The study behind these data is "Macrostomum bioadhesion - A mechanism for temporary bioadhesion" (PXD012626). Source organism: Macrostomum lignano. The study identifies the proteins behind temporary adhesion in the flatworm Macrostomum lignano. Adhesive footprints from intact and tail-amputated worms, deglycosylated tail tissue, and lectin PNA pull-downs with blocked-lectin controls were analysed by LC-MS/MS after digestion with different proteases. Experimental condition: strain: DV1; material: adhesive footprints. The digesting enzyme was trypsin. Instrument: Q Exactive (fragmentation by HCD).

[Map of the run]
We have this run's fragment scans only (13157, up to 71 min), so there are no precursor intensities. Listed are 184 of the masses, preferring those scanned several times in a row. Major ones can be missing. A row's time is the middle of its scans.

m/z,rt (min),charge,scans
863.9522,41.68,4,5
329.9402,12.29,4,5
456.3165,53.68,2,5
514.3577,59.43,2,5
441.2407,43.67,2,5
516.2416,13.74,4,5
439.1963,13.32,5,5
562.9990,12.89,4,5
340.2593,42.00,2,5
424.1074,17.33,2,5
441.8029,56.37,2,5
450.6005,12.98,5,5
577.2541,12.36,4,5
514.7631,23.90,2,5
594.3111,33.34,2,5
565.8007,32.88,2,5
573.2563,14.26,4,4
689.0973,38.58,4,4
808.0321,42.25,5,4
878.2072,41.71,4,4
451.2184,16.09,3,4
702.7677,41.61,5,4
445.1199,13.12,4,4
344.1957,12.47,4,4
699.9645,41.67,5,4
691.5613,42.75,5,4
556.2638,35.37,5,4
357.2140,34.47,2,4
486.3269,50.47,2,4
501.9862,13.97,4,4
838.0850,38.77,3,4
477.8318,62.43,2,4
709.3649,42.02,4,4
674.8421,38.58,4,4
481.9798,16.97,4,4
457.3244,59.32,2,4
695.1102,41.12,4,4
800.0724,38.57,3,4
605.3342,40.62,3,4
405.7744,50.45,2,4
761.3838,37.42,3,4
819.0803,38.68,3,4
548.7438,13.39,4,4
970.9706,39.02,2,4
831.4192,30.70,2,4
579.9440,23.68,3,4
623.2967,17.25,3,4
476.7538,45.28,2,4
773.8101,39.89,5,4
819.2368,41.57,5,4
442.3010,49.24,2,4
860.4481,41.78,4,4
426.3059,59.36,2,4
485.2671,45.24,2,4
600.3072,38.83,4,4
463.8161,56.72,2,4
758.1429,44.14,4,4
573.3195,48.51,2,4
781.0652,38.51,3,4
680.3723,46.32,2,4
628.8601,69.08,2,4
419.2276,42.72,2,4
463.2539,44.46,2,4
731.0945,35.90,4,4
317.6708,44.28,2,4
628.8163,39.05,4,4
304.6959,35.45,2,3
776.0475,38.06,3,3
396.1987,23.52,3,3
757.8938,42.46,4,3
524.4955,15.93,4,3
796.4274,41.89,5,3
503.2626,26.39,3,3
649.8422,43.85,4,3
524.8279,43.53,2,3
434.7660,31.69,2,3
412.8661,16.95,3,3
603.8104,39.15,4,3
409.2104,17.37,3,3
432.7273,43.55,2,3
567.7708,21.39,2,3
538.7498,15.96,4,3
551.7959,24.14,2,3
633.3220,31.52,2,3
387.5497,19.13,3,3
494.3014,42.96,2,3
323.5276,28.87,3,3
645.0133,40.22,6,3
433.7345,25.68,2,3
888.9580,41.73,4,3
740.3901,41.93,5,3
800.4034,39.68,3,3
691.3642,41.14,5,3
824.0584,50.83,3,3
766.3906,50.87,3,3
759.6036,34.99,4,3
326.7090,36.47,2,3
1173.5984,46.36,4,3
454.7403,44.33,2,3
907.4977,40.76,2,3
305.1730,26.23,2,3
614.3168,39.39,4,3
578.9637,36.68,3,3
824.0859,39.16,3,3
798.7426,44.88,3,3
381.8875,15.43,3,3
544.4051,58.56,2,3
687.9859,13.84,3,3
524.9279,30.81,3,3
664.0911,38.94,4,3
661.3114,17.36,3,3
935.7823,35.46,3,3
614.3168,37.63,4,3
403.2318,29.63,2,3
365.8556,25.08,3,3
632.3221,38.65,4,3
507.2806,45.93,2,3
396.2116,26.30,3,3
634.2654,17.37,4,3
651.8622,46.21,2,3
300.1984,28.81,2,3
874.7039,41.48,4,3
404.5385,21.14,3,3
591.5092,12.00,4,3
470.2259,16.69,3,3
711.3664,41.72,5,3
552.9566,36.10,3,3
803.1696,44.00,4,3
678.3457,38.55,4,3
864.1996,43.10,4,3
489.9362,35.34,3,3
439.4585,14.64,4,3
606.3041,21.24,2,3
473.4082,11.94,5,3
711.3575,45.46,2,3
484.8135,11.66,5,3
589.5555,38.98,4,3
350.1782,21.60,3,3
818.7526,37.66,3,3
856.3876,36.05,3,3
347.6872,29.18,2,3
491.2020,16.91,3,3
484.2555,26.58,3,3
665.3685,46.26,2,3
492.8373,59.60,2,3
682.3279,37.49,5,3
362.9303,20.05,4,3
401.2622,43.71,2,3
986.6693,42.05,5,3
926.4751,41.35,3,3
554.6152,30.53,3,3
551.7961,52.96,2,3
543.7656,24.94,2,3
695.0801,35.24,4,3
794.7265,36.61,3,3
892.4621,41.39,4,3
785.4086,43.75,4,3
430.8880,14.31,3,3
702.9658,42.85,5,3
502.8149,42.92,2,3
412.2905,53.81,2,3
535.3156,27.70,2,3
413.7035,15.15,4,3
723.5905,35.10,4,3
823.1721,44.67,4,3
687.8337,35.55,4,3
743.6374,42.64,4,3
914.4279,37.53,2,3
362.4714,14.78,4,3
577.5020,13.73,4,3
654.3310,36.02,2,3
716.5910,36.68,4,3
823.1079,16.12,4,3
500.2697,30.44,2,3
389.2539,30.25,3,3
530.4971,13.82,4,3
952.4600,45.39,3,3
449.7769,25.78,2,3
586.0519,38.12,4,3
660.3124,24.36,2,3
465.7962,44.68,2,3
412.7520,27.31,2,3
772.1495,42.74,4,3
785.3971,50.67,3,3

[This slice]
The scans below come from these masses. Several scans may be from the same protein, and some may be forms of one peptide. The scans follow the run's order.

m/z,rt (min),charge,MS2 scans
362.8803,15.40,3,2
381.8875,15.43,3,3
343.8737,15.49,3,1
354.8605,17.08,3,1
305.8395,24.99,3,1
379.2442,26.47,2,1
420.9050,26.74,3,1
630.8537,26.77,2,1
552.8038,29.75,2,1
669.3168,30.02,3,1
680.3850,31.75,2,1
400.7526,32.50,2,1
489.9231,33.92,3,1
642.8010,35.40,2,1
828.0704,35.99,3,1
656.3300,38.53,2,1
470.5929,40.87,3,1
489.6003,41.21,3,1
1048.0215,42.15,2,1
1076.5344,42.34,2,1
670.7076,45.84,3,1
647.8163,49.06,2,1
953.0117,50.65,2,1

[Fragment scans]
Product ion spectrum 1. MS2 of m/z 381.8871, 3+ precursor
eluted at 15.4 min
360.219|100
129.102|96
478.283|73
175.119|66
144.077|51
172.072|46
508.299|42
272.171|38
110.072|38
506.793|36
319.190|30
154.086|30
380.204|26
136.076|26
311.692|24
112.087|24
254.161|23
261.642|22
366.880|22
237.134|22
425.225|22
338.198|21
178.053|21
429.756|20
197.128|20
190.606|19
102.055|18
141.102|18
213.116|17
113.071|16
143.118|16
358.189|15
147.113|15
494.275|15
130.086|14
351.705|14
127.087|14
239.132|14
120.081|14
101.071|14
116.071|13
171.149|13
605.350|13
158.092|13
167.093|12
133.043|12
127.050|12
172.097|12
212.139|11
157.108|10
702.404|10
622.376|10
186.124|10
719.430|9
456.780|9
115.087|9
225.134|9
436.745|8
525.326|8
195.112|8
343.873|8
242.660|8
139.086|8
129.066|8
Candidate: (+57.02)-GGPRPPPRPR
How sure: favoured, 75%
Source protein: VWFA domain-containing protein (BOX15_Mlig025149g2, A0A267H255), if the peptide is right
Fragment annotation: y1 at 175.119; y2 at 272.171; y4 at 525.326; y5 at 622.376; y5++ at 311.692; y6 at 719.430; y6++ at 360.219; y9+++ at 343.873; b2 at 172.072; b4 at 425.225; b4++ at 213.116; b5++ at 261.642; b8++ at 436.745; y1-H2O at 157.108; y1-NH3 at 158.092; y2-H2O at 254.161; y4-NH3 at 508.299; y5-NH3 at 605.350; y6-NH3 at 702.404; y6-NH3++ at 351.705; y7-NH3++ at 429.756; y8-NH3++ at 478.283; y9-NH3++ at 506.793; a2 at 144.077; internal PP at 195.112; immonium R-NH3 at 112.087

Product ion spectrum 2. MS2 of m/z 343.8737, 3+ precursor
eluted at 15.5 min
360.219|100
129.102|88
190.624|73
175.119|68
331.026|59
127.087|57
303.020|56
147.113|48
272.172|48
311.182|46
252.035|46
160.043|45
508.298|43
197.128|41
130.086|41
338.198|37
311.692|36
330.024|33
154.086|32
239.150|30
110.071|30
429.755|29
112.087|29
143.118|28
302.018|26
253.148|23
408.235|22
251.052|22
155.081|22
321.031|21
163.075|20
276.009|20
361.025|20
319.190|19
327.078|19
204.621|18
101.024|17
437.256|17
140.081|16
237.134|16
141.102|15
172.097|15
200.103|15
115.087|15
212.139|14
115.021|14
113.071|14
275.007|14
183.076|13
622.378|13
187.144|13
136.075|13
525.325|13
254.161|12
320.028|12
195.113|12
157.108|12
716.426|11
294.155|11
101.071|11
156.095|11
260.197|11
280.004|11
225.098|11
Candidate: GPRPPPRPR
How sure: secure, 99%
Source protein: VWFA domain-containing protein (BOX15_Mlig025149g2, A0A267H255)
Fragment annotation: y1 at 175.119; y2 at 272.172; y4 at 525.325; y5 at 622.378; y5++ at 311.692; y6++ at 360.219; b2 at 155.081; b3 at 311.182; b3++ at 156.095; b4 at 408.235; b4++ at 204.621; b5++ at 253.148; y1-H2O at 157.108; y2-H2O at 254.161; y4-NH3 at 508.298; y7-NH3++ at 429.755; b3-NH3 at 294.155; a2 at 127.087; precursor-NH3+++ at 338.198; immonium R-NH3 at 112.087

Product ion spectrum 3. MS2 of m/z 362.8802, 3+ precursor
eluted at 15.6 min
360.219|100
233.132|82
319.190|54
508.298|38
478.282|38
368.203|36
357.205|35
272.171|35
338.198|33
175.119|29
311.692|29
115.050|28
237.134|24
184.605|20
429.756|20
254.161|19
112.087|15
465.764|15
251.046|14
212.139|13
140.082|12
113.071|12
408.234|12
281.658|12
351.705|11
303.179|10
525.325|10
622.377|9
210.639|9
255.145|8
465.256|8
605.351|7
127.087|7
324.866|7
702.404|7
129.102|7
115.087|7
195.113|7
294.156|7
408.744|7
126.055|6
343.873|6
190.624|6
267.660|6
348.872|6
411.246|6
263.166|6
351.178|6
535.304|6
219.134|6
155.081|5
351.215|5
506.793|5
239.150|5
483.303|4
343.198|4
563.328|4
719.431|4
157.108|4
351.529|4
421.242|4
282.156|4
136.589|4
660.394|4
Against scan 2, the neutral mass is about 57.02 Da heavier. The peaks in common include scan 2's y1, y2, y4, y5, y5++ and y6++. Shifted by that mass, divided by the ion's charge: that scan's b3 to 368.203 (b4 here), b3++ to 184.605 (b4++ here), b4 to 465.256 (b5 here), b4++ to 233.132 (b5++ here), b5++ to 281.658 (b6++ here).
Candidate: GGPRPPPRPR
How sure: secure, 99%
Source protein: VWFA domain-containing protein (BOX15_Mlig025149g2, A0A267H255)
Fragment annotation: y1 at 175.119; y2 at 272.171; y2++ at 136.589; y4 at 525.325; y4++ at 263.166; y5 at 622.377; y5++ at 311.692; y6 at 719.431; y6++ at 360.219; y8+++ at 324.866; y9+++ at 343.873; b2 at 115.050; b4 at 368.203; b4++ at 184.605; b5 at 465.256; b5++ at 233.132; b6++ at 281.658; b8++ at 408.234; y1-H2O at 157.108; y2-H2O at 254.161; y2-NH3 at 255.145; y3-NH3 at 411.246; y4-NH3 at 508.298; y5-NH3 at 605.351; y5-NH3++ at 303.179; y6-NH3 at 702.404; y6-NH3++ at 351.705; y7-NH3++ at 429.756; y8-NH3++ at 478.282; y9-NH3++ at 506.793; b4-NH3 at 351.178; precursor-NH3+++ at 357.205; internal GP-CO at 127.087; internal GP at 155.081; internal PP at 195.113; internal PRP at 351.215; immonium R-NH3 at 112.087

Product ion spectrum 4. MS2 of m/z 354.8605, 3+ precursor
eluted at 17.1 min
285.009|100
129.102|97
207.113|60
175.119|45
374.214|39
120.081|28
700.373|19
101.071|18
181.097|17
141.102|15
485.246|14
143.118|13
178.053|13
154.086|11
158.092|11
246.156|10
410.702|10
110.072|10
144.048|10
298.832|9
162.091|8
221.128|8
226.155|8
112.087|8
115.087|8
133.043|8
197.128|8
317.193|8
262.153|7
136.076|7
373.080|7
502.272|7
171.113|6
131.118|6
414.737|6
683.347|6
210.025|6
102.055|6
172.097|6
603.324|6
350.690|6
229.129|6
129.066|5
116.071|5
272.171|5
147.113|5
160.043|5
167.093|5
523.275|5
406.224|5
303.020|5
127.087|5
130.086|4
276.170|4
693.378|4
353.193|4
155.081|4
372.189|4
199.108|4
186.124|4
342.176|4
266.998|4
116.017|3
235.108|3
Candidate: SFKPTQGAAR
How sure: secure, 99%
Source protein: PKD_channel domain-containing protein (A0A1I8IAK5)
Fragment annotation: y1 at 175.119; y2 at 246.156; y3 at 317.193; y4 at 374.214; y5 at 502.272; y6 at 603.324; y7 at 700.373; y7++ at 350.690; y8++ at 414.737; b2 at 235.108; y1-NH3 at 158.092; y2-NH3 at 229.129; y5-NH3 at 485.246; y7-NH3 at 683.347; y7-NH3++ at 342.176; y8-NH3++ at 406.224; a2 at 207.113; immonium Q at 101.071; immonium R-NH3 at 112.087; immonium F at 120.081

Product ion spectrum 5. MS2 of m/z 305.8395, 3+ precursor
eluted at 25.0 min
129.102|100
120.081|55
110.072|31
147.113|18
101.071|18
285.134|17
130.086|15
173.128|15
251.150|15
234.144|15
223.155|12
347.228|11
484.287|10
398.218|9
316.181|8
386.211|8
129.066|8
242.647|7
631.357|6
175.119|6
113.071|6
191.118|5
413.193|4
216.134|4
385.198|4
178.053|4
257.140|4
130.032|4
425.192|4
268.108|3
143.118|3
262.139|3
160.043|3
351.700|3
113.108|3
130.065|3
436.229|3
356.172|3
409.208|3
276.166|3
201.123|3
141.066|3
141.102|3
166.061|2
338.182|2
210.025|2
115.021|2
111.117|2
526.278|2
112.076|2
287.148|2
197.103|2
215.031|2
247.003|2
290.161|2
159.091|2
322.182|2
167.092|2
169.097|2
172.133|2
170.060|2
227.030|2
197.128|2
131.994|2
Candidate: (+57.02)-VGAFHISK
How sure: favoured, 75%
Source protein: Protein virilizer (A0A1I8G339), if the peptide is right
Fragment annotation: y1 at 147.113; y2 at 234.144; y3 at 347.228; y4 at 484.287; y4++ at 242.647; y5 at 631.357; y5++ at 316.181; y6++ at 351.700; b7++ at 385.198; y1-NH3 at 130.086; y2-H2O at 216.134; a1 at 129.102; internal GA-CO at 101.071; internal GA at 129.066; internal IS-CO at 173.128; internal IS at 201.123; internal HI-CO at 223.155; internal HI at 251.150; internal FH-CO at 257.140; internal FH at 285.134; internal HIS at 338.182; internal AFH at 356.172; internal FHI at 398.218; internal GAFH at 413.193; immonium H at 110.072; immonium F at 120.081

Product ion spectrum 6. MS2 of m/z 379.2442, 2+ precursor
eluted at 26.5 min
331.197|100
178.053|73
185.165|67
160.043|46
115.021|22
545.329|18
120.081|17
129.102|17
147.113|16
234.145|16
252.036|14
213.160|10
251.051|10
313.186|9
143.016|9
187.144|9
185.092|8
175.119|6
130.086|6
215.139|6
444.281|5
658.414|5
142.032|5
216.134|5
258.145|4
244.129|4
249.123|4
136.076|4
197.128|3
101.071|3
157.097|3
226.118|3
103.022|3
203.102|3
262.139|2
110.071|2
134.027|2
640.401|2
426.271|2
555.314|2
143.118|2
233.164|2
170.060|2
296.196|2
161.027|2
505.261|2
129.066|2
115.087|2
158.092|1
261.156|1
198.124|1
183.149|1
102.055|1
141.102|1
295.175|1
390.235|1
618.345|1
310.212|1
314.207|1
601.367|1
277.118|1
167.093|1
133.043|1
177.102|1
Candidate: VITLPSK
How sure: secure, 99%
Source protein: VWFA domain-containing protein (BOX15_Mlig025149g2, A0A267H255)
Fragment annotation: y1 at 147.113; y2 at 234.145; y3 at 331.197; y4 at 444.281; y5 at 545.329; y6 at 658.414; b2 at 213.160; b3 at 314.207; y1-H2O at 129.102; y1-NH3 at 130.086; y2-H2O at 216.134; y3-H2O at 313.186; y4-H2O at 426.271; y6-H2O at 640.401; b3-H2O at 296.196; a2 at 185.165; internal PS-CO at 157.097; internal PS at 185.092; internal IT-CO at 187.144; internal IT-H2O at 197.128; internal IT at 215.139

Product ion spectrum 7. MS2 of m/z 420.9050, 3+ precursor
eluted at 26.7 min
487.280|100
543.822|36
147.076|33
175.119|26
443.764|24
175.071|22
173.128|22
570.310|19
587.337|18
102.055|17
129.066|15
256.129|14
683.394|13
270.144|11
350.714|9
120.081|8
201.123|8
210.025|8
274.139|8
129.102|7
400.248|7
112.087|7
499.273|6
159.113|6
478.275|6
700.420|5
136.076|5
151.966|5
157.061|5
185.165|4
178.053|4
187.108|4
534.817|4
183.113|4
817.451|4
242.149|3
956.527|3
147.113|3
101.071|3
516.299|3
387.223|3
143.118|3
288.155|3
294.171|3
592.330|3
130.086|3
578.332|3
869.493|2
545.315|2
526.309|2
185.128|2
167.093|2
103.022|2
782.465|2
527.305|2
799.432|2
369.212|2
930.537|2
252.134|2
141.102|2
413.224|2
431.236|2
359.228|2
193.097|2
Candidate: SSISSVIAANRR
How sure: secure, 99%
Source protein: VWFA domain-containing protein (BOX15_Mlig025149g2, A0A267H255)
Fragment annotation: y1 at 175.119; y4 at 516.299; y5 at 587.337; y5++ at 294.171; y6 at 700.420; y6++ at 350.714; y7++ at 400.248; y8++ at 443.764; y9++ at 487.280; y10++ at 543.822; b2 at 175.071; b3 at 288.155; y4-NH3 at 499.273; y5-NH3 at 570.310; y6-NH3 at 683.394; y7-NH3 at 782.465; y8-NH3 at 869.493; y9-NH3 at 956.527; y9-H2O++ at 478.275; y10-H2O++ at 534.817; y11-H2O++ at 578.332; b2-H2O at 157.061; b3-H2O at 270.144; a2 at 147.076; internal SV-CO at 159.113; internal SI-CO at 173.128; internal SI-H2O at 183.113; internal IA at 185.128; internal SV at 187.108; internal SI at 201.123; internal SSV-H2O at 256.129; internal SSV at 274.139; internal ISSV at 387.223; internal AANR at 413.224; immonium R-NH3 at 112.087

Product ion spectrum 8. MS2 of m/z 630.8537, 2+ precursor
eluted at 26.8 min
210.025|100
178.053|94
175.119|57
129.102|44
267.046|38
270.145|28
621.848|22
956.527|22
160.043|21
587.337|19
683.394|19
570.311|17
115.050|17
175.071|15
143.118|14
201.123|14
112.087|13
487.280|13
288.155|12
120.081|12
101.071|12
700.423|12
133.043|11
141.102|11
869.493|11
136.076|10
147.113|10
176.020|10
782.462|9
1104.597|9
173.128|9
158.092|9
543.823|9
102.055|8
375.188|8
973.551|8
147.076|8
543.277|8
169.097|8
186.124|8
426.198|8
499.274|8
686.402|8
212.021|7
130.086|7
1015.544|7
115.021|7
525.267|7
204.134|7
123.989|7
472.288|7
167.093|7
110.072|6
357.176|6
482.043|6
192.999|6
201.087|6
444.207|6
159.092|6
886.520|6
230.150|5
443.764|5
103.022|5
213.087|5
The same neutral mass as scan 7, at another charge and at about the same time. Recurring here: scan 7's b2, b3, y1, y5, y6, y8++, y9++ and y10++.
Candidate: SSISSVIAANRR
How sure: secure, 99%
Source protein: VWFA domain-containing protein (BOX15_Mlig025149g2, A0A267H255)
Fragment annotation: y1 at 175.119; y5 at 587.337; y6 at 700.423; y8 at 886.520; y8++ at 443.764; y9 at 973.551; y9++ at 487.280; y10++ at 543.823; b2 at 175.071; b3 at 288.155; b4 at 375.188; y1-NH3 at 158.092; y4-NH3 at 499.274; y5-NH3 at 570.311; y6-NH3 at 683.394; y7-NH3 at 782.462; y8-NH3 at 869.493; y9-NH3 at 956.527; b3-H2O at 270.145; b4-H2O at 357.176; b5-H2O at 444.207; b6-H2O at 543.277; a2 at 147.076; precursor-H2O++ at 621.848; immonium R-NH3 at 112.087

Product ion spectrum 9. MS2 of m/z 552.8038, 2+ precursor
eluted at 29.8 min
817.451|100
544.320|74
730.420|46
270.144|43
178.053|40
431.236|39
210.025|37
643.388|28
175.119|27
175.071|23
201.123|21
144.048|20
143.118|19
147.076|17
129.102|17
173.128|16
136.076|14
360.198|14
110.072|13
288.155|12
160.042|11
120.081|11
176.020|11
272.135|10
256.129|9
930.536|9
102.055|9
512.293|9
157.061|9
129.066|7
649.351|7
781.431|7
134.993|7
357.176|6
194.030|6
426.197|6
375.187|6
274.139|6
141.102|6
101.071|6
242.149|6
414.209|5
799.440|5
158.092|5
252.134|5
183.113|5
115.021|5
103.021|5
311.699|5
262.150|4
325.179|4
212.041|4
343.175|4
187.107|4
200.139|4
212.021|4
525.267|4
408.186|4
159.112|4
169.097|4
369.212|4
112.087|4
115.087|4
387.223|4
Compared with scan 8, the neutral mass is about 156.10 Da lighter. Recurring here: that scan's b2, b3, b4 and y1. Shifted by that mass: that scan's y5 to 431.236 (y4 here), y6 to 544.320 (y5 here), y8 to 730.420 (y7 here), y9 to 817.451 (y8 here).
Candidate: SSISSVIAANR
How sure: secure, 99%
Source protein: VWFA domain-containing protein (BOX15_Mlig025149g2, A0A267H255)
Fragment annotation: y1 at 175.119; y3 at 360.198; y4 at 431.236; y5 at 544.320; y6 at 643.388; y7 at 730.420; y8 at 817.451; y9 at 930.536; b2 at 175.071; b3 at 288.155; b4 at 375.187; y1-NH3 at 158.092; y2-NH3 at 272.135; y3-NH3 at 343.175; y4-NH3 at 414.209; y8-H2O at 799.440; b2-H2O at 157.061; b3-H2O at 270.144; b4-H2O at 357.176; a2 at 147.076; internal SV-CO at 159.112; internal SV-H2O at 169.097; internal SI-CO at 173.128; internal SI-H2O at 183.113; internal SV at 187.107; internal SI at 201.123; internal SSV-H2O at 256.129; internal SSV at 274.139; internal ISSV at 387.223; immonium R-NH3 at 112.087

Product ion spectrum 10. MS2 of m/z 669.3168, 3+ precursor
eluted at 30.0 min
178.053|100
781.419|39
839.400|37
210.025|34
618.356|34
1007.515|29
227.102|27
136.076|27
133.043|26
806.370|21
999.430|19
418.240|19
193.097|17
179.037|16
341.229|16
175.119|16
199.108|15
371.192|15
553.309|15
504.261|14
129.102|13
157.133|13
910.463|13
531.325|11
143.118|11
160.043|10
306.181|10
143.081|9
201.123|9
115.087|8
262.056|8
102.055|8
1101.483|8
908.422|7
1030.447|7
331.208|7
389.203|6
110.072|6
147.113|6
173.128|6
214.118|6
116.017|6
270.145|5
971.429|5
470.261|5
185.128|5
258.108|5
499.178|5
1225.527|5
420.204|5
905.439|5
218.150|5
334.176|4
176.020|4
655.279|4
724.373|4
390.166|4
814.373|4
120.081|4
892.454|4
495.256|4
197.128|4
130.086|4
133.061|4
Candidate: AIRPN(+0.98)GGGDC(+57.02)PEYSLSGVR
How sure: secure, 98%
Source protein: VWFA domain-containing protein (BOX15_Mlig025149g2, A0A267H255)
Fragment annotation: y1 at 175.119; y3 at 331.208; y4 at 418.240; y5 at 531.325; y6 at 618.356; y7 at 781.419; y8 at 910.463; y9 at 1007.515; y9++ at 504.261; b2 at 185.128; b3 at 341.229; b5 at 553.309; b7++ at 334.176; b8 at 724.373; b9 at 839.400; b9++ at 420.204; b10 at 999.430; b12 at 1225.527; y8-H2O at 892.454; y9-H2O++ at 495.256; a2 at 157.133; a10 at 971.429; internal SL-CO at 173.128; internal PE-CO at 199.108; internal SL at 201.123; internal PE at 227.102; internal PEY at 390.166; internal PN(+0.98)GGGD at 499.178; immonium E at 102.055; immonium C(cam) at 133.043; immonium Y at 136.076

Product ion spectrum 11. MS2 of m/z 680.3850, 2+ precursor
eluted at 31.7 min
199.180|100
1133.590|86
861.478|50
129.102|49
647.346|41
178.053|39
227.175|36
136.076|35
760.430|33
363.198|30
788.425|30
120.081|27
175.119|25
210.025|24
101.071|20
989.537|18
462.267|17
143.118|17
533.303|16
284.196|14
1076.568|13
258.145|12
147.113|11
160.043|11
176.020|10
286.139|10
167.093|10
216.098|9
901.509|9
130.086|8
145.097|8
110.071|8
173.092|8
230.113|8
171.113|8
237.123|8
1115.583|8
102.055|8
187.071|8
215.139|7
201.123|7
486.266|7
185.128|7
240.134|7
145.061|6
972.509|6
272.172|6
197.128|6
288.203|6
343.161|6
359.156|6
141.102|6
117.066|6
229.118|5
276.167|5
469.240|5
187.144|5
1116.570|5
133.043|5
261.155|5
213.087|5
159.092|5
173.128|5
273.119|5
Candidate: LLGSQTLNAVSTR
How sure: secure, 99%
Source protein: Uncharacterized protein (BOX15_Mlig010434g1, A0A267F7U5)
Fragment annotation: y1 at 175.119; y2 at 276.167; y3 at 363.198; y4 at 462.267; y5 at 533.303; y6 at 647.346; y7 at 760.430; y8 at 861.478; y9 at 989.537; y10 at 1076.568; y11 at 1133.590; b2 at 227.175; b3 at 284.196; y9-NH3 at 972.509; y9-H2O++ at 486.266; y11-H2O at 1115.583; y11-NH3 at 1116.570; a2 at 199.180; internal GS-CO at 117.066; internal LG-CO at 143.118; internal GS at 145.061; internal LG at 171.113; internal TL-CO at 187.144; internal TL-H2O at 197.128; internal TL at 215.139; internal SQ at 216.098; internal QT at 230.113; internal LGS-H2O at 240.134; internal LGS at 258.145; internal GSQ at 273.119; immonium Q at 101.071

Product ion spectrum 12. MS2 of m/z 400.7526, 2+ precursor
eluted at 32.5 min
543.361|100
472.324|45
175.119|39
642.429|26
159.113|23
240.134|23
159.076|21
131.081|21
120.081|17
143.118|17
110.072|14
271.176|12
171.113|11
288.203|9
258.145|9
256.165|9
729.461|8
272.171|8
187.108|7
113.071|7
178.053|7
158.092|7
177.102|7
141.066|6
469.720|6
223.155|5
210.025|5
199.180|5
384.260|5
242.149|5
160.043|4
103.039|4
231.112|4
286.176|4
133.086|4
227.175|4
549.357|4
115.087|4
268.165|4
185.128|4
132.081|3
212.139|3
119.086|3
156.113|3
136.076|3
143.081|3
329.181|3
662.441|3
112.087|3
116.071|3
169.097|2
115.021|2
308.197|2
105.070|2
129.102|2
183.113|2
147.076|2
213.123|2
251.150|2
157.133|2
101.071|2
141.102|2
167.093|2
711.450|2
Candidate: ASVAALLR
How sure: secure, 98%
Source protein: VWFA domain-containing protein (BOX15_Mlig025149g2, A0A267H255)
Fragment annotation: y1 at 175.119; y2 at 288.203; y4 at 472.324; y5 at 543.361; y6 at 642.429; y7 at 729.461; b2 at 159.076; b3 at 258.145; b4 at 329.181; y1-NH3 at 158.092; y2-NH3 at 271.176; y3-NH3 at 384.260; y7-H2O at 711.450; b2-H2O at 141.066; b3-H2O at 240.134; a2 at 131.081; internal AA-CO at 115.087; internal AA at 143.081; internal VA-CO at 143.118; internal AL-CO at 157.133; internal SV-CO at 159.113; internal SV-H2O at 169.097; internal VA at 171.113; internal AL at 185.128; internal SV at 187.108; internal LL-CO at 199.180; internal LL at 227.175; internal VAA at 242.149; internal AAL at 256.165; immonium R-NH3 at 112.087

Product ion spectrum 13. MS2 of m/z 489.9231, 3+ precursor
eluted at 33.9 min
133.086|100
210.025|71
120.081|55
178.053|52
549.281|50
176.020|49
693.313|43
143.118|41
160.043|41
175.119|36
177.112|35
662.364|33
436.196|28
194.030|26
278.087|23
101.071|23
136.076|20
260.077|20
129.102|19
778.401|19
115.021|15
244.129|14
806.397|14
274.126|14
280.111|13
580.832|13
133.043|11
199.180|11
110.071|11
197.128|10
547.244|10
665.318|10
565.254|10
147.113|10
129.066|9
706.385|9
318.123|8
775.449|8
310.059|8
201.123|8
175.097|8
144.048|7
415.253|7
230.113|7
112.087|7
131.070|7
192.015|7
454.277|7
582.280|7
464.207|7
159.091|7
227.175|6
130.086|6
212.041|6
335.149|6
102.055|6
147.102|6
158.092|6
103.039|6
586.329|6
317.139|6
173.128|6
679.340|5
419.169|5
Candidate: RC(+57.02)FTQILLTC(+57.02)R
How sure: uncertain, 50%
Not ruled out: RC(+57.02)FTQILITC(+57.02)R (uncertain, 50%)
These differ only by I and L, which have the same mass.
Source protein: VWFA domain-containing protein (BOX15_Mlig025149g2, A0A267H255)
Fragment annotation (top candidate): y1 at 175.119; y2 at 335.149; y3 at 436.196; y4 at 549.281; y5 at 662.364; y6 at 775.449; b2 at 317.139; b3 at 464.207; b4 at 565.254; b5 at 693.313; b6 at 806.397; y1-NH3 at 158.092; y2-NH3 at 318.123; y3-NH3 at 419.169; b4-H2O at 547.244; b4-H2O++ at 274.126; a5 at 665.318; a6 at 778.401; immonium Q at 101.071; immonium R-NH3 at 112.087; immonium F at 120.081; immonium C(cam) at 133.043

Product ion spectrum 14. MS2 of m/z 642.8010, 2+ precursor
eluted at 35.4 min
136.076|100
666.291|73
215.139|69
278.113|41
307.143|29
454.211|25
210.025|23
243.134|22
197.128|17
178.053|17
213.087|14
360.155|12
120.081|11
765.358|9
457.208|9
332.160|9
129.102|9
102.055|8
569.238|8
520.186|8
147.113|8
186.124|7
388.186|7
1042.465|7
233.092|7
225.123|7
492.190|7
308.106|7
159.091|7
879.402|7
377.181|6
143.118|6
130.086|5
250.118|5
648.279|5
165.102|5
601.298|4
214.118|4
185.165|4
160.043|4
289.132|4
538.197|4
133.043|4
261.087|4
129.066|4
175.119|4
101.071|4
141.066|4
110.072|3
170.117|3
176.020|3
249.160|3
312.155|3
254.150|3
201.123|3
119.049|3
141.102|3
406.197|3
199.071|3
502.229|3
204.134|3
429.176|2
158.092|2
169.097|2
Candidate: ELYNVPDFC(+57.02)K
How sure: secure, 99%
Source protein: Protein virilizer (A0A1I8G339)
Fragment annotation: y1 at 147.113; y2 at 307.143; y3 at 454.211; y4 at 569.238; y5 at 666.291; y6 at 765.358; y7 at 879.402; y8 at 1042.465; b2 at 243.134; b3 at 406.197; y1-H2O at 129.102; y1-NH3 at 130.086; y2-H2O at 289.132; y5-H2O at 648.279; b2-H2O at 225.123; b3-H2O at 388.186; b4-H2O at 502.229; b5-H2O at 601.298; a1 at 102.055; a2 at 215.139; internal NV-CO at 186.124; internal VP at 197.128; internal PD at 213.087; internal NV at 214.118; internal YN-CO at 250.118; internal YN at 278.113; internal FC(+57.02) at 308.106; internal VPD at 312.155; internal PDF at 360.155; internal YNV at 377.181; internal PDFC(+57.02) at 520.186; immonium F at 120.081; immonium C(cam) at 133.043; immonium Y at 136.076

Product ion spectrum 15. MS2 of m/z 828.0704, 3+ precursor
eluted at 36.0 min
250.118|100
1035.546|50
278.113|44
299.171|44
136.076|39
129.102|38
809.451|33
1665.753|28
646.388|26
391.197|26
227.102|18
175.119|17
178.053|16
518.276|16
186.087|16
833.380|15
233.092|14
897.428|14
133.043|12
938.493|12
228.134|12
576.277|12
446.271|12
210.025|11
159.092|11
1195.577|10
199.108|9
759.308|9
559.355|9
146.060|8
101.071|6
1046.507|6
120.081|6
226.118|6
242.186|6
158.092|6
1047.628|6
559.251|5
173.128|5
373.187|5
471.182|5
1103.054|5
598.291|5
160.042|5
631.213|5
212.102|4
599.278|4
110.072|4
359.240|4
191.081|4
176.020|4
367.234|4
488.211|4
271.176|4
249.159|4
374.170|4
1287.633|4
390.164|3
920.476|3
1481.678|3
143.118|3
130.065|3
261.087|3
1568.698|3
Candidate: NYINAIKPSGGGDC(+57.02)PEYSLSAIR
How sure: secure, 99%
Source protein: VWFA domain-containing protein (BOX15_Mlig025149g2, A0A267H255)
Fragment annotation: y1 at 175.119; y3 at 359.240; y4 at 446.271; y5 at 559.355; y6 at 646.388; y7 at 809.451; y8 at 938.493; y9 at 1035.546; y9++ at 518.276; y10 at 1195.577; y10++ at 598.291; y14 at 1481.678; y15 at 1568.698; y16 at 1665.753; y16++ at 833.380; y17++ at 897.428; y20++ at 1046.507; y21++ at 1103.054; b2 at 278.113; b3 at 391.197; b5 at 576.277; b13 at 1287.633; y1-NH3 at 158.092; y2-NH3 at 271.176; y8-H2O at 920.476; b2-NH3 at 261.087; b3-H2O at 373.187; b3-NH3 at 374.170; b4-NH3 at 488.211; b5-NH3 at 559.251; a2 at 250.118; internal NA at 186.087; internal PE-CO at 199.108; internal PE at 227.102; internal IN at 228.134; internal IK at 242.186; internal INA at 299.171; internal PEY at 390.164; internal PSGGGD at 471.182; immonium C(cam) at 133.043; immonium Y at 136.076

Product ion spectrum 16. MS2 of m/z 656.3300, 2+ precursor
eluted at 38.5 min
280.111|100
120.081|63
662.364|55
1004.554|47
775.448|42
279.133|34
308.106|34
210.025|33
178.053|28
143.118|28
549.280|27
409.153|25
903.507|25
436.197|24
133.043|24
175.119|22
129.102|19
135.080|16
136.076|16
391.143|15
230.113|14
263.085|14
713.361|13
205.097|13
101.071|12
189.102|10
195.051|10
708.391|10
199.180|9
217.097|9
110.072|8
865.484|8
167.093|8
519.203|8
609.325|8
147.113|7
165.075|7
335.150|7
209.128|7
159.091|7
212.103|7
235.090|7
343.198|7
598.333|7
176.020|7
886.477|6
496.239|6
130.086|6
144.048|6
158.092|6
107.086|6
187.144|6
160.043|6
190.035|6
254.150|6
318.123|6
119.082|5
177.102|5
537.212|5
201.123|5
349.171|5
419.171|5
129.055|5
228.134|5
Candidate: C(+57.02)FTQILLTC(+57.02)R
How sure: uncertain, 50%
Not ruled out: C(+57.02)FTQILITC(+57.02)R (uncertain, 50%)
These differ only by I and L, which have the same mass.
Source protein: VWFA domain-containing protein (BOX15_Mlig025149g2, A0A267H255)
Fragment annotation (top candidate): y1 at 175.119; y2 at 335.150; y3 at 436.197; y4 at 549.280; y5 at 662.364; y6 at 775.448; y7 at 903.507; y8 at 1004.554; b2 at 308.106; b3 at 409.153; b4 at 537.212; y1-NH3 at 158.092; y2-NH3 at 318.123; y3-NH3 at 419.171; y7-NH3 at 886.477; b3-H2O at 391.143; b4-H2O at 519.203; a1 at 133.043; a2 at 280.111; internal TQ-H2O at 212.103; internal TQ at 230.113; internal TQI at 343.198; immonium Q at 101.071; immonium F at 120.081

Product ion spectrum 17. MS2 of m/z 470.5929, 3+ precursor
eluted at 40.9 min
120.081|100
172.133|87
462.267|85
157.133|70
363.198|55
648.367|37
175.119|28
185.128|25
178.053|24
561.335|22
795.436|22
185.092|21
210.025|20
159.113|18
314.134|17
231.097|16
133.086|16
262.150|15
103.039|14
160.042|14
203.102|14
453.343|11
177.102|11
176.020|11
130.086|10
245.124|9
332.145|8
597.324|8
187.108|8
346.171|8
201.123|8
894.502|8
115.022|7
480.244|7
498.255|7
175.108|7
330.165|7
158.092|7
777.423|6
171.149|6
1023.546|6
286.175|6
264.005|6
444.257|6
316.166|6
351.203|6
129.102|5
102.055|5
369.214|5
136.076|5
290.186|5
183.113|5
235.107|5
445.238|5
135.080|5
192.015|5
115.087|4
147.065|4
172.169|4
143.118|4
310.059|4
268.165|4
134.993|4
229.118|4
Candidate: ALTTEVFSVVTSR
How sure: secure, 99%
Source protein: Protein virilizer (A0A1I8G339)
Fragment annotation: y1 at 175.119; y2 at 262.150; y3 at 363.198; y4 at 462.267; y5 at 561.335; y6 at 648.367; y7 at 795.436; y8 at 894.502; y9 at 1023.546; b2 at 185.128; b3 at 286.175; y1-NH3 at 158.092; y2-NH3 at 245.124; y3-NH3 at 346.171; y4-H2O at 444.257; y4-NH3 at 445.238; y7-H2O at 777.423; b3-H2O at 268.165; b4-H2O at 369.214; b5-H2O at 498.255; b6-H2O at 597.324; a2 at 157.133; internal SV-CO at 159.113; internal TT-CO at 175.108; internal VT-H2O at 183.113; internal TT-H2O at 185.092; internal SV at 187.108; internal VT at 201.123; internal TT at 203.102; internal EV at 229.118; internal TE at 231.097; internal FS at 235.107; internal TTE-H2O at 314.134; internal TEV at 330.165; internal TTE at 332.145; immonium E at 102.055; immonium F at 120.081

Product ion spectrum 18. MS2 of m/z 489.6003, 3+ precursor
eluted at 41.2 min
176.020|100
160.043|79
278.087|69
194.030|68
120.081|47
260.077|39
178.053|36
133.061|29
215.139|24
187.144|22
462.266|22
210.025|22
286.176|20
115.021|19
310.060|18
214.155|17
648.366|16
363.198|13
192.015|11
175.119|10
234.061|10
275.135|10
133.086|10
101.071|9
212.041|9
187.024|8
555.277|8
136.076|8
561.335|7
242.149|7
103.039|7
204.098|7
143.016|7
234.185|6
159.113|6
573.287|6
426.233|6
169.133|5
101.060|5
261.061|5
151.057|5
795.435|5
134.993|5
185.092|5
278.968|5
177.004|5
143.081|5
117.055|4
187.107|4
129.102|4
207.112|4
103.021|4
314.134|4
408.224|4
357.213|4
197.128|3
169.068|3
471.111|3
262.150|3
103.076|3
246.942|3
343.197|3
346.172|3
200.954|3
Relative to scan 17, the neutral mass is about 57.02 Da heavier. The peaks in common include that scan's y1, y2, y3, y4, y5, y6 and y7. Shifted by that mass: scan 17's b2 to 242.149, b3 to 343.197.
Candidate: (+57.02)-ALTTEVFSVVTSR
How sure: favoured, 70%
Source protein: Protein virilizer (A0A1I8G339), if the peptide is right
Fragment annotation: y1 at 175.119; y2 at 262.150; y3 at 363.198; y4 at 462.266; y5 at 561.335; y6 at 648.366; y7 at 795.435; b2 at 242.149; b3 at 343.197; b5 at 573.287; y3-NH3 at 346.172; b4-H2O at 426.233; b5-H2O at 555.277; a1 at 101.071; a2 at 214.155; immonium F at 120.081

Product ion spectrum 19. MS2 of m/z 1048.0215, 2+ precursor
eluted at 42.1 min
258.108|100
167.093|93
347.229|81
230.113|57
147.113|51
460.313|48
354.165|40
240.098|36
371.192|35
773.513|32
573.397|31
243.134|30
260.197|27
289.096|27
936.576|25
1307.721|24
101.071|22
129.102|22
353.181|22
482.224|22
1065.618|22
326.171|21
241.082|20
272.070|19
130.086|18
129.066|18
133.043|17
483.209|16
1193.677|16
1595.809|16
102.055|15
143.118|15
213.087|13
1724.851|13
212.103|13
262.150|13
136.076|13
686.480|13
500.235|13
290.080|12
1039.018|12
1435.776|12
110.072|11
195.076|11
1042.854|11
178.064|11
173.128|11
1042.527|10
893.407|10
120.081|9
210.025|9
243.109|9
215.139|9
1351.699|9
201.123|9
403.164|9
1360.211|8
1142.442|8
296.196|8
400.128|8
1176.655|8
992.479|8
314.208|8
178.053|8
Candidate: QEIEC(+57.02)QNQEYSLLLSIK
How sure: secure, 99%
Source protein: Keratin, type I cytoskeletal 9 (KRT9, P35527, Homo sapiens) (or a close relative), a common contaminant
Fragment annotation: y1 at 147.113; y2 at 260.197; y3 at 347.229; y4 at 460.313; y5 at 573.397; y6 at 686.480; y7 at 773.513; y8 at 936.576; y9 at 1065.618; y10 at 1193.677; y11 at 1307.721; y12 at 1435.776; y13 at 1595.809; y14 at 1724.851; b2 at 258.108; b3 at 371.192; b4 at 500.235; y1-H2O at 129.102; y1-NH3 at 130.086; y10-NH3 at 1176.655; b2-H2O at 240.098; b2-NH3 at 241.082; b3-H2O at 353.181; b3-NH3 at 354.165; b4-H2O at 482.224; b4-NH3 at 483.209; b9-NH3 at 1142.442; a1 at 101.071; a2 at 230.113; precursor-H2O++ at 1039.018; internal SL-CO at 173.128; internal SL at 201.123; internal EI-CO at 215.139; internal QN at 243.109; internal EI at 243.134; internal EC(+57.02)-H2O at 272.070; internal C(+57.02)Q at 289.096; internal EC(+57.02) at 290.080; internal SLL-H2O at 296.196; internal SLL at 314.208; internal IEC(+57.02) at 403.164; immonium E at 102.055; immonium C(cam) at 133.043; immonium Y at 136.076

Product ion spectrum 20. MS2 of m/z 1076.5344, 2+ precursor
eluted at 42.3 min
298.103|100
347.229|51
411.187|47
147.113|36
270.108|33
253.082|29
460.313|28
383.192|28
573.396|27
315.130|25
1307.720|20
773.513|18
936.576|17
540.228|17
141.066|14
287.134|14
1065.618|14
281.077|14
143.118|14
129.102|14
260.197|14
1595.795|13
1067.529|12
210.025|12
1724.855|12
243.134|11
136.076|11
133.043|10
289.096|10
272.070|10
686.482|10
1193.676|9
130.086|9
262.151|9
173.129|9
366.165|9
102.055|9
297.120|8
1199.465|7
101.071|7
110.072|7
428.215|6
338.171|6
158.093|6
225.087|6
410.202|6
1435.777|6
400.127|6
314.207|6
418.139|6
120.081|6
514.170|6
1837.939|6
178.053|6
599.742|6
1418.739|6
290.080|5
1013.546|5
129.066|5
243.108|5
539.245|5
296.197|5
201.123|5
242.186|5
Compared with scan 19, this peptide measures about 57.03 Da heavier. Recurring here: scan 19's y7, y8, y9, y10, y11, y12, y13 and y14. Shifted by that mass: scan 19's b2 to 315.130, b3 to 428.215.
Candidate: QE(+57.02)IEC(+57.02)QNQEYSLLLSIK
How sure: favoured, 75%
Source protein: Keratin, type I cytoskeletal 9 (KRT9, P35527, Homo sapiens) (or a close relative), a common contaminant, if the peptide is right
Fragment annotation: y1 at 147.113; y2 at 260.197; y3 at 347.229; y4 at 460.313; y5 at 573.396; y6 at 686.482; y7 at 773.513; y8 at 936.576; y9 at 1065.618; y10 at 1193.676; y11 at 1307.720; y12 at 1435.777; y13 at 1595.795; y14 at 1724.855; y15 at 1837.939; b2 at 315.130; b3 at 428.215; y1-H2O at 129.102; y1-NH3 at 130.086; y2-H2O at 242.186; y12-NH3 at 1418.739; b2-H2O at 297.120; b2-NH3 at 298.103; b3-H2O at 410.202; b3-NH3 at 411.187; b4-H2O at 539.245; b4-NH3 at 540.228; b9-NH3 at 1199.465; a1 at 101.071; a2 at 287.134; precursor-H2O++ at 1067.529; internal SL-CO at 173.129; internal SL at 201.123; internal QN at 243.108; internal IE at 243.134; internal EC(+57.02)-H2O at 272.070; internal C(+57.02)Q at 289.096; internal EC(+57.02) at 290.080; internal SLL-H2O at 296.197; internal SLL at 314.207; internal EC(+57.02)Q-H2O at 400.127; internal EC(+57.02)Q at 418.139; immonium E at 102.055; immonium C(cam) at 133.043; immonium Y at 136.076

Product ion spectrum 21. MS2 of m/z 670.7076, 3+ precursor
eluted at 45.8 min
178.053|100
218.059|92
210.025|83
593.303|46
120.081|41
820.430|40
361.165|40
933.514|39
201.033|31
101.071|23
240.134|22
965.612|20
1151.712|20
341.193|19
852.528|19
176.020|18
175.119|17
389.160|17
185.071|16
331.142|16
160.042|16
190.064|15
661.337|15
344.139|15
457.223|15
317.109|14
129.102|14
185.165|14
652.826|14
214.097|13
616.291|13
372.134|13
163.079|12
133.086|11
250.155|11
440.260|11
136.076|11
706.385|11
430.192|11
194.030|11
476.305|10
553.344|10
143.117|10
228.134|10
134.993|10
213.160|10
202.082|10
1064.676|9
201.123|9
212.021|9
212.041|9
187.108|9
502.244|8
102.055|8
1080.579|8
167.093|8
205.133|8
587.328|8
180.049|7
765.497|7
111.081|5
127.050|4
Candidate: GC(+57.02)IVDSNLSVLSLVIVH(+57.02)K
How sure: favoured, 75%
Source protein: Small ribosomal subunit protein eS6 (BOX15_Mlig027410g1, A0A267EI14), if the peptide is right
Fragment annotation: y2 at 341.193; y3 at 440.260; y4 at 553.344; y6 at 765.497; y7 at 852.528; y8 at 965.612; y9 at 1064.676; y10 at 1151.712; b2 at 218.059; b3 at 331.142; y1-H2O at 129.102; a2 at 190.064; internal DSN at 317.109; internal DSNL at 430.192

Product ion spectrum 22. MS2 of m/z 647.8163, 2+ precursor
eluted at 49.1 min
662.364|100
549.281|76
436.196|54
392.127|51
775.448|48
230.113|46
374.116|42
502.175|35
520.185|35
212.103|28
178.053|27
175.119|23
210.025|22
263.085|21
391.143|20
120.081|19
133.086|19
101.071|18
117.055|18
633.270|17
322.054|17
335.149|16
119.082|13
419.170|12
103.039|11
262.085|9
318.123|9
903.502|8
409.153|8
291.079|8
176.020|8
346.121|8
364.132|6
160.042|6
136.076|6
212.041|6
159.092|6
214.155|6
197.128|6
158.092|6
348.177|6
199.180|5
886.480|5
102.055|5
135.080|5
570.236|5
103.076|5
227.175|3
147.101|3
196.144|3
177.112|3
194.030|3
Candidate: C(+39.99)FTQILLTC(+57.02)R
How sure: outside chance, 35%
Not ruled out: C(+39.99)FTQILITC(+57.02)R (outside chance, 35%)
These differ only by I and L, which have the same mass.
Source protein: VWFA domain-containing protein (BOX15_Mlig025149g2, A0A267H255), if the peptide is right
Fragment annotation (top candidate): y1 at 175.119; y2 at 335.149; y3 at 436.196; y4 at 549.281; y5 at 662.364; y6 at 775.448; y7 at 903.502; b2 at 291.079; b3 at 392.127; b4 at 520.185; b5 at 633.270; y1-NH3 at 158.092; y2-NH3 at 318.123; y3-NH3 at 419.170; y7-NH3 at 886.480; b3-H2O at 374.116; b4-H2O at 502.175; a2 at 263.085; a3 at 364.132; internal IL-CO at 199.180; internal TQ-H2O at 212.103; internal IL at 227.175; internal TQ at 230.113; internal TC(+57.02) at 262.085; immonium Q at 101.071; immonium F at 120.081

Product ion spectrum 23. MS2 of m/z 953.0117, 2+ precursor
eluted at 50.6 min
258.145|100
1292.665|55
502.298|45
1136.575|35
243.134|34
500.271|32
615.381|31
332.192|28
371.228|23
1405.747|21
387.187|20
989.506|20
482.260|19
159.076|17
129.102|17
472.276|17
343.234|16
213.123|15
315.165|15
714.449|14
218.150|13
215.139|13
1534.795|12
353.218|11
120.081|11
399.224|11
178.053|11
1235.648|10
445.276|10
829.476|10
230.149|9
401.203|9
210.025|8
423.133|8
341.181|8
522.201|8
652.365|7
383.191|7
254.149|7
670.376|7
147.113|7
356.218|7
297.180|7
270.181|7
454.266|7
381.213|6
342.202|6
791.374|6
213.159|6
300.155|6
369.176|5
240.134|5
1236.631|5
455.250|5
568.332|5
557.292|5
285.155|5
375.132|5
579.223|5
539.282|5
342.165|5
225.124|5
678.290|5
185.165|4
Candidate: TGVIELGVFC(+57.02)DVLGLNAK
How sure: secure, 99%
Source protein: EF-hand domain-containing protein (A0A1I8GCD0)
Fragment annotation: y1 at 147.113; y2 at 218.150; y3 at 332.192; y4 at 445.276; y5 at 502.298; y6 at 615.381; y7 at 714.449; y8 at 829.476; y9 at 989.506; y10 at 1136.575; y11 at 1235.648; y12 at 1292.665; y13 at 1405.747; y14 at 1534.795; b2 at 159.076; b3 at 258.145; b4 at 371.228; b5 at 500.271; b7 at 670.376; y1-H2O at 129.102; y3-NH3 at 315.165; b3-H2O at 240.134; b4-H2O at 353.218; b5-H2O at 482.260; b7-H2O at 652.365; a3 at 230.149; a4 at 343.234; a5 at 472.276; internal VI-CO at 185.165; internal VI at 213.159; internal IE-CO at 215.139; internal IE-H2O at 225.124; internal IE at 243.134; internal GVI at 270.181; internal GLN at 285.155; internal ELG at 300.155; internal VIE at 342.202; internal IEL at 356.218; internal C(+57.02)DV at 375.132; internal GVIE at 399.224; internal FC(+57.02)D at 423.133; internal VFC(+57.02)D at 522.201; immonium F at 120.081

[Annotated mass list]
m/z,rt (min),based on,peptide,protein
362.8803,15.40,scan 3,GGPRPPPRPR,VWFA domain-containing protein (A0A267H255)
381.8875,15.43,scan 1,(+57.02)-GGPRPPPRPR (uncertain),"VWFA domain-containing protein (A0A267H255), if the peptide is right"
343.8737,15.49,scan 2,GPRPPPRPR,VWFA domain-containing protein (A0A267H255)
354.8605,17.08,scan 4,SFKPTQGAAR,PKD_channel domain-containing protein (A0A1I8IAK5)
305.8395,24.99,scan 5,(+57.02)-VGAFHISK (uncertain),"Protein virilizer (A0A1I8G339), if the peptide is right"
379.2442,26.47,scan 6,VITLPSK,VWFA domain-containing protein (A0A267H255)
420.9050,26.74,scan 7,SSISSVIAANRR,VWFA domain-containing protein (A0A267H255)
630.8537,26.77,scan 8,SSISSVIAANRR,VWFA domain-containing protein (A0A267H255)
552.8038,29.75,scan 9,SSISSVIAANR,VWFA domain-containing protein (A0A267H255)
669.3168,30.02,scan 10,AIRPN(+0.98)GGGDC(+57.02)PEYSLSGVR,VWFA domain-containing protein (A0A267H255)
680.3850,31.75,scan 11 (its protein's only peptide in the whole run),LLGSQTLNAVSTR,Uncharacterized protein (A0A267F7U5) (rests on one peptide)
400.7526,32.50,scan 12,ASVAALLR,VWFA domain-containing protein (A0A267H255)
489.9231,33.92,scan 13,RC(+57.02)FTQILLTC(+57.02)R (I or L uncertain),VWFA domain-containing protein (A0A267H255)
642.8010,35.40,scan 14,ELYNVPDFC(+57.02)K,Protein virilizer (A0A1I8G339)
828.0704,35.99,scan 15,NYINAIKPSGGGDC(+57.02)PEYSLSAIR,VWFA domain-containing protein (A0A267H255)
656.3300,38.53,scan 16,C(+57.02)FTQILLTC(+57.02)R (I or L uncertain),VWFA domain-containing protein (A0A267H255)
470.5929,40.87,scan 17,ALTTEVFSVVTSR,Protein virilizer (A0A1I8G339)
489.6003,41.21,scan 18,(+57.02)-ALTTEVFSVVTSR (uncertain),"Protein virilizer (A0A1I8G339), if the peptide is right"
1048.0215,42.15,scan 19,QEIEC(+57.02)QNQEYSLLLSIK,"KRT9 of Homo sapiens (or a close relative), a contaminant"
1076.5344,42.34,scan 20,QE(+57.02)IEC(+57.02)QNQEYSLLLSIK (uncertain),"KRT9 of Homo sapiens (or a close relative), a contaminant, if the peptide is right"
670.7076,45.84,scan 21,GC(+57.02)IVDSNLSVLSLVIVH(+57.02)K (uncertain),"Small ribosomal subunit protein eS6 (A0A267EI14), if the peptide is right"
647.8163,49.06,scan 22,C(+39.99)FTQILLTC(+57.02)R (only a guess),"VWFA domain-containing protein (A0A267H255), if the peptide is right"
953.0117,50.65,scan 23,TGVIELGVFC(+57.02)DVLGLNAK,EF-hand domain-containing protein (A0A1I8GCD0)

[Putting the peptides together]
- Scans 2, 3, 6, 7, 8, 9, 10, 12, 13, 15 and 16: 10 peptides of VWFA domain-containing protein (BOX15_Mlig025149g2, A0A267H255). These scans cover residues 125-147, 174-181, 294-303, 327-338, 370-388, 456-462 and 501-511 of its 512 residues. Scans 1 and 22 may belong here too.
- Scans 14 and 17: 2 peptides of Protein virilizer (A0A1I8G339). These scans cover residues 159-171 and 206-215 of its 325 residues. Scans 5 and 18 may belong here too.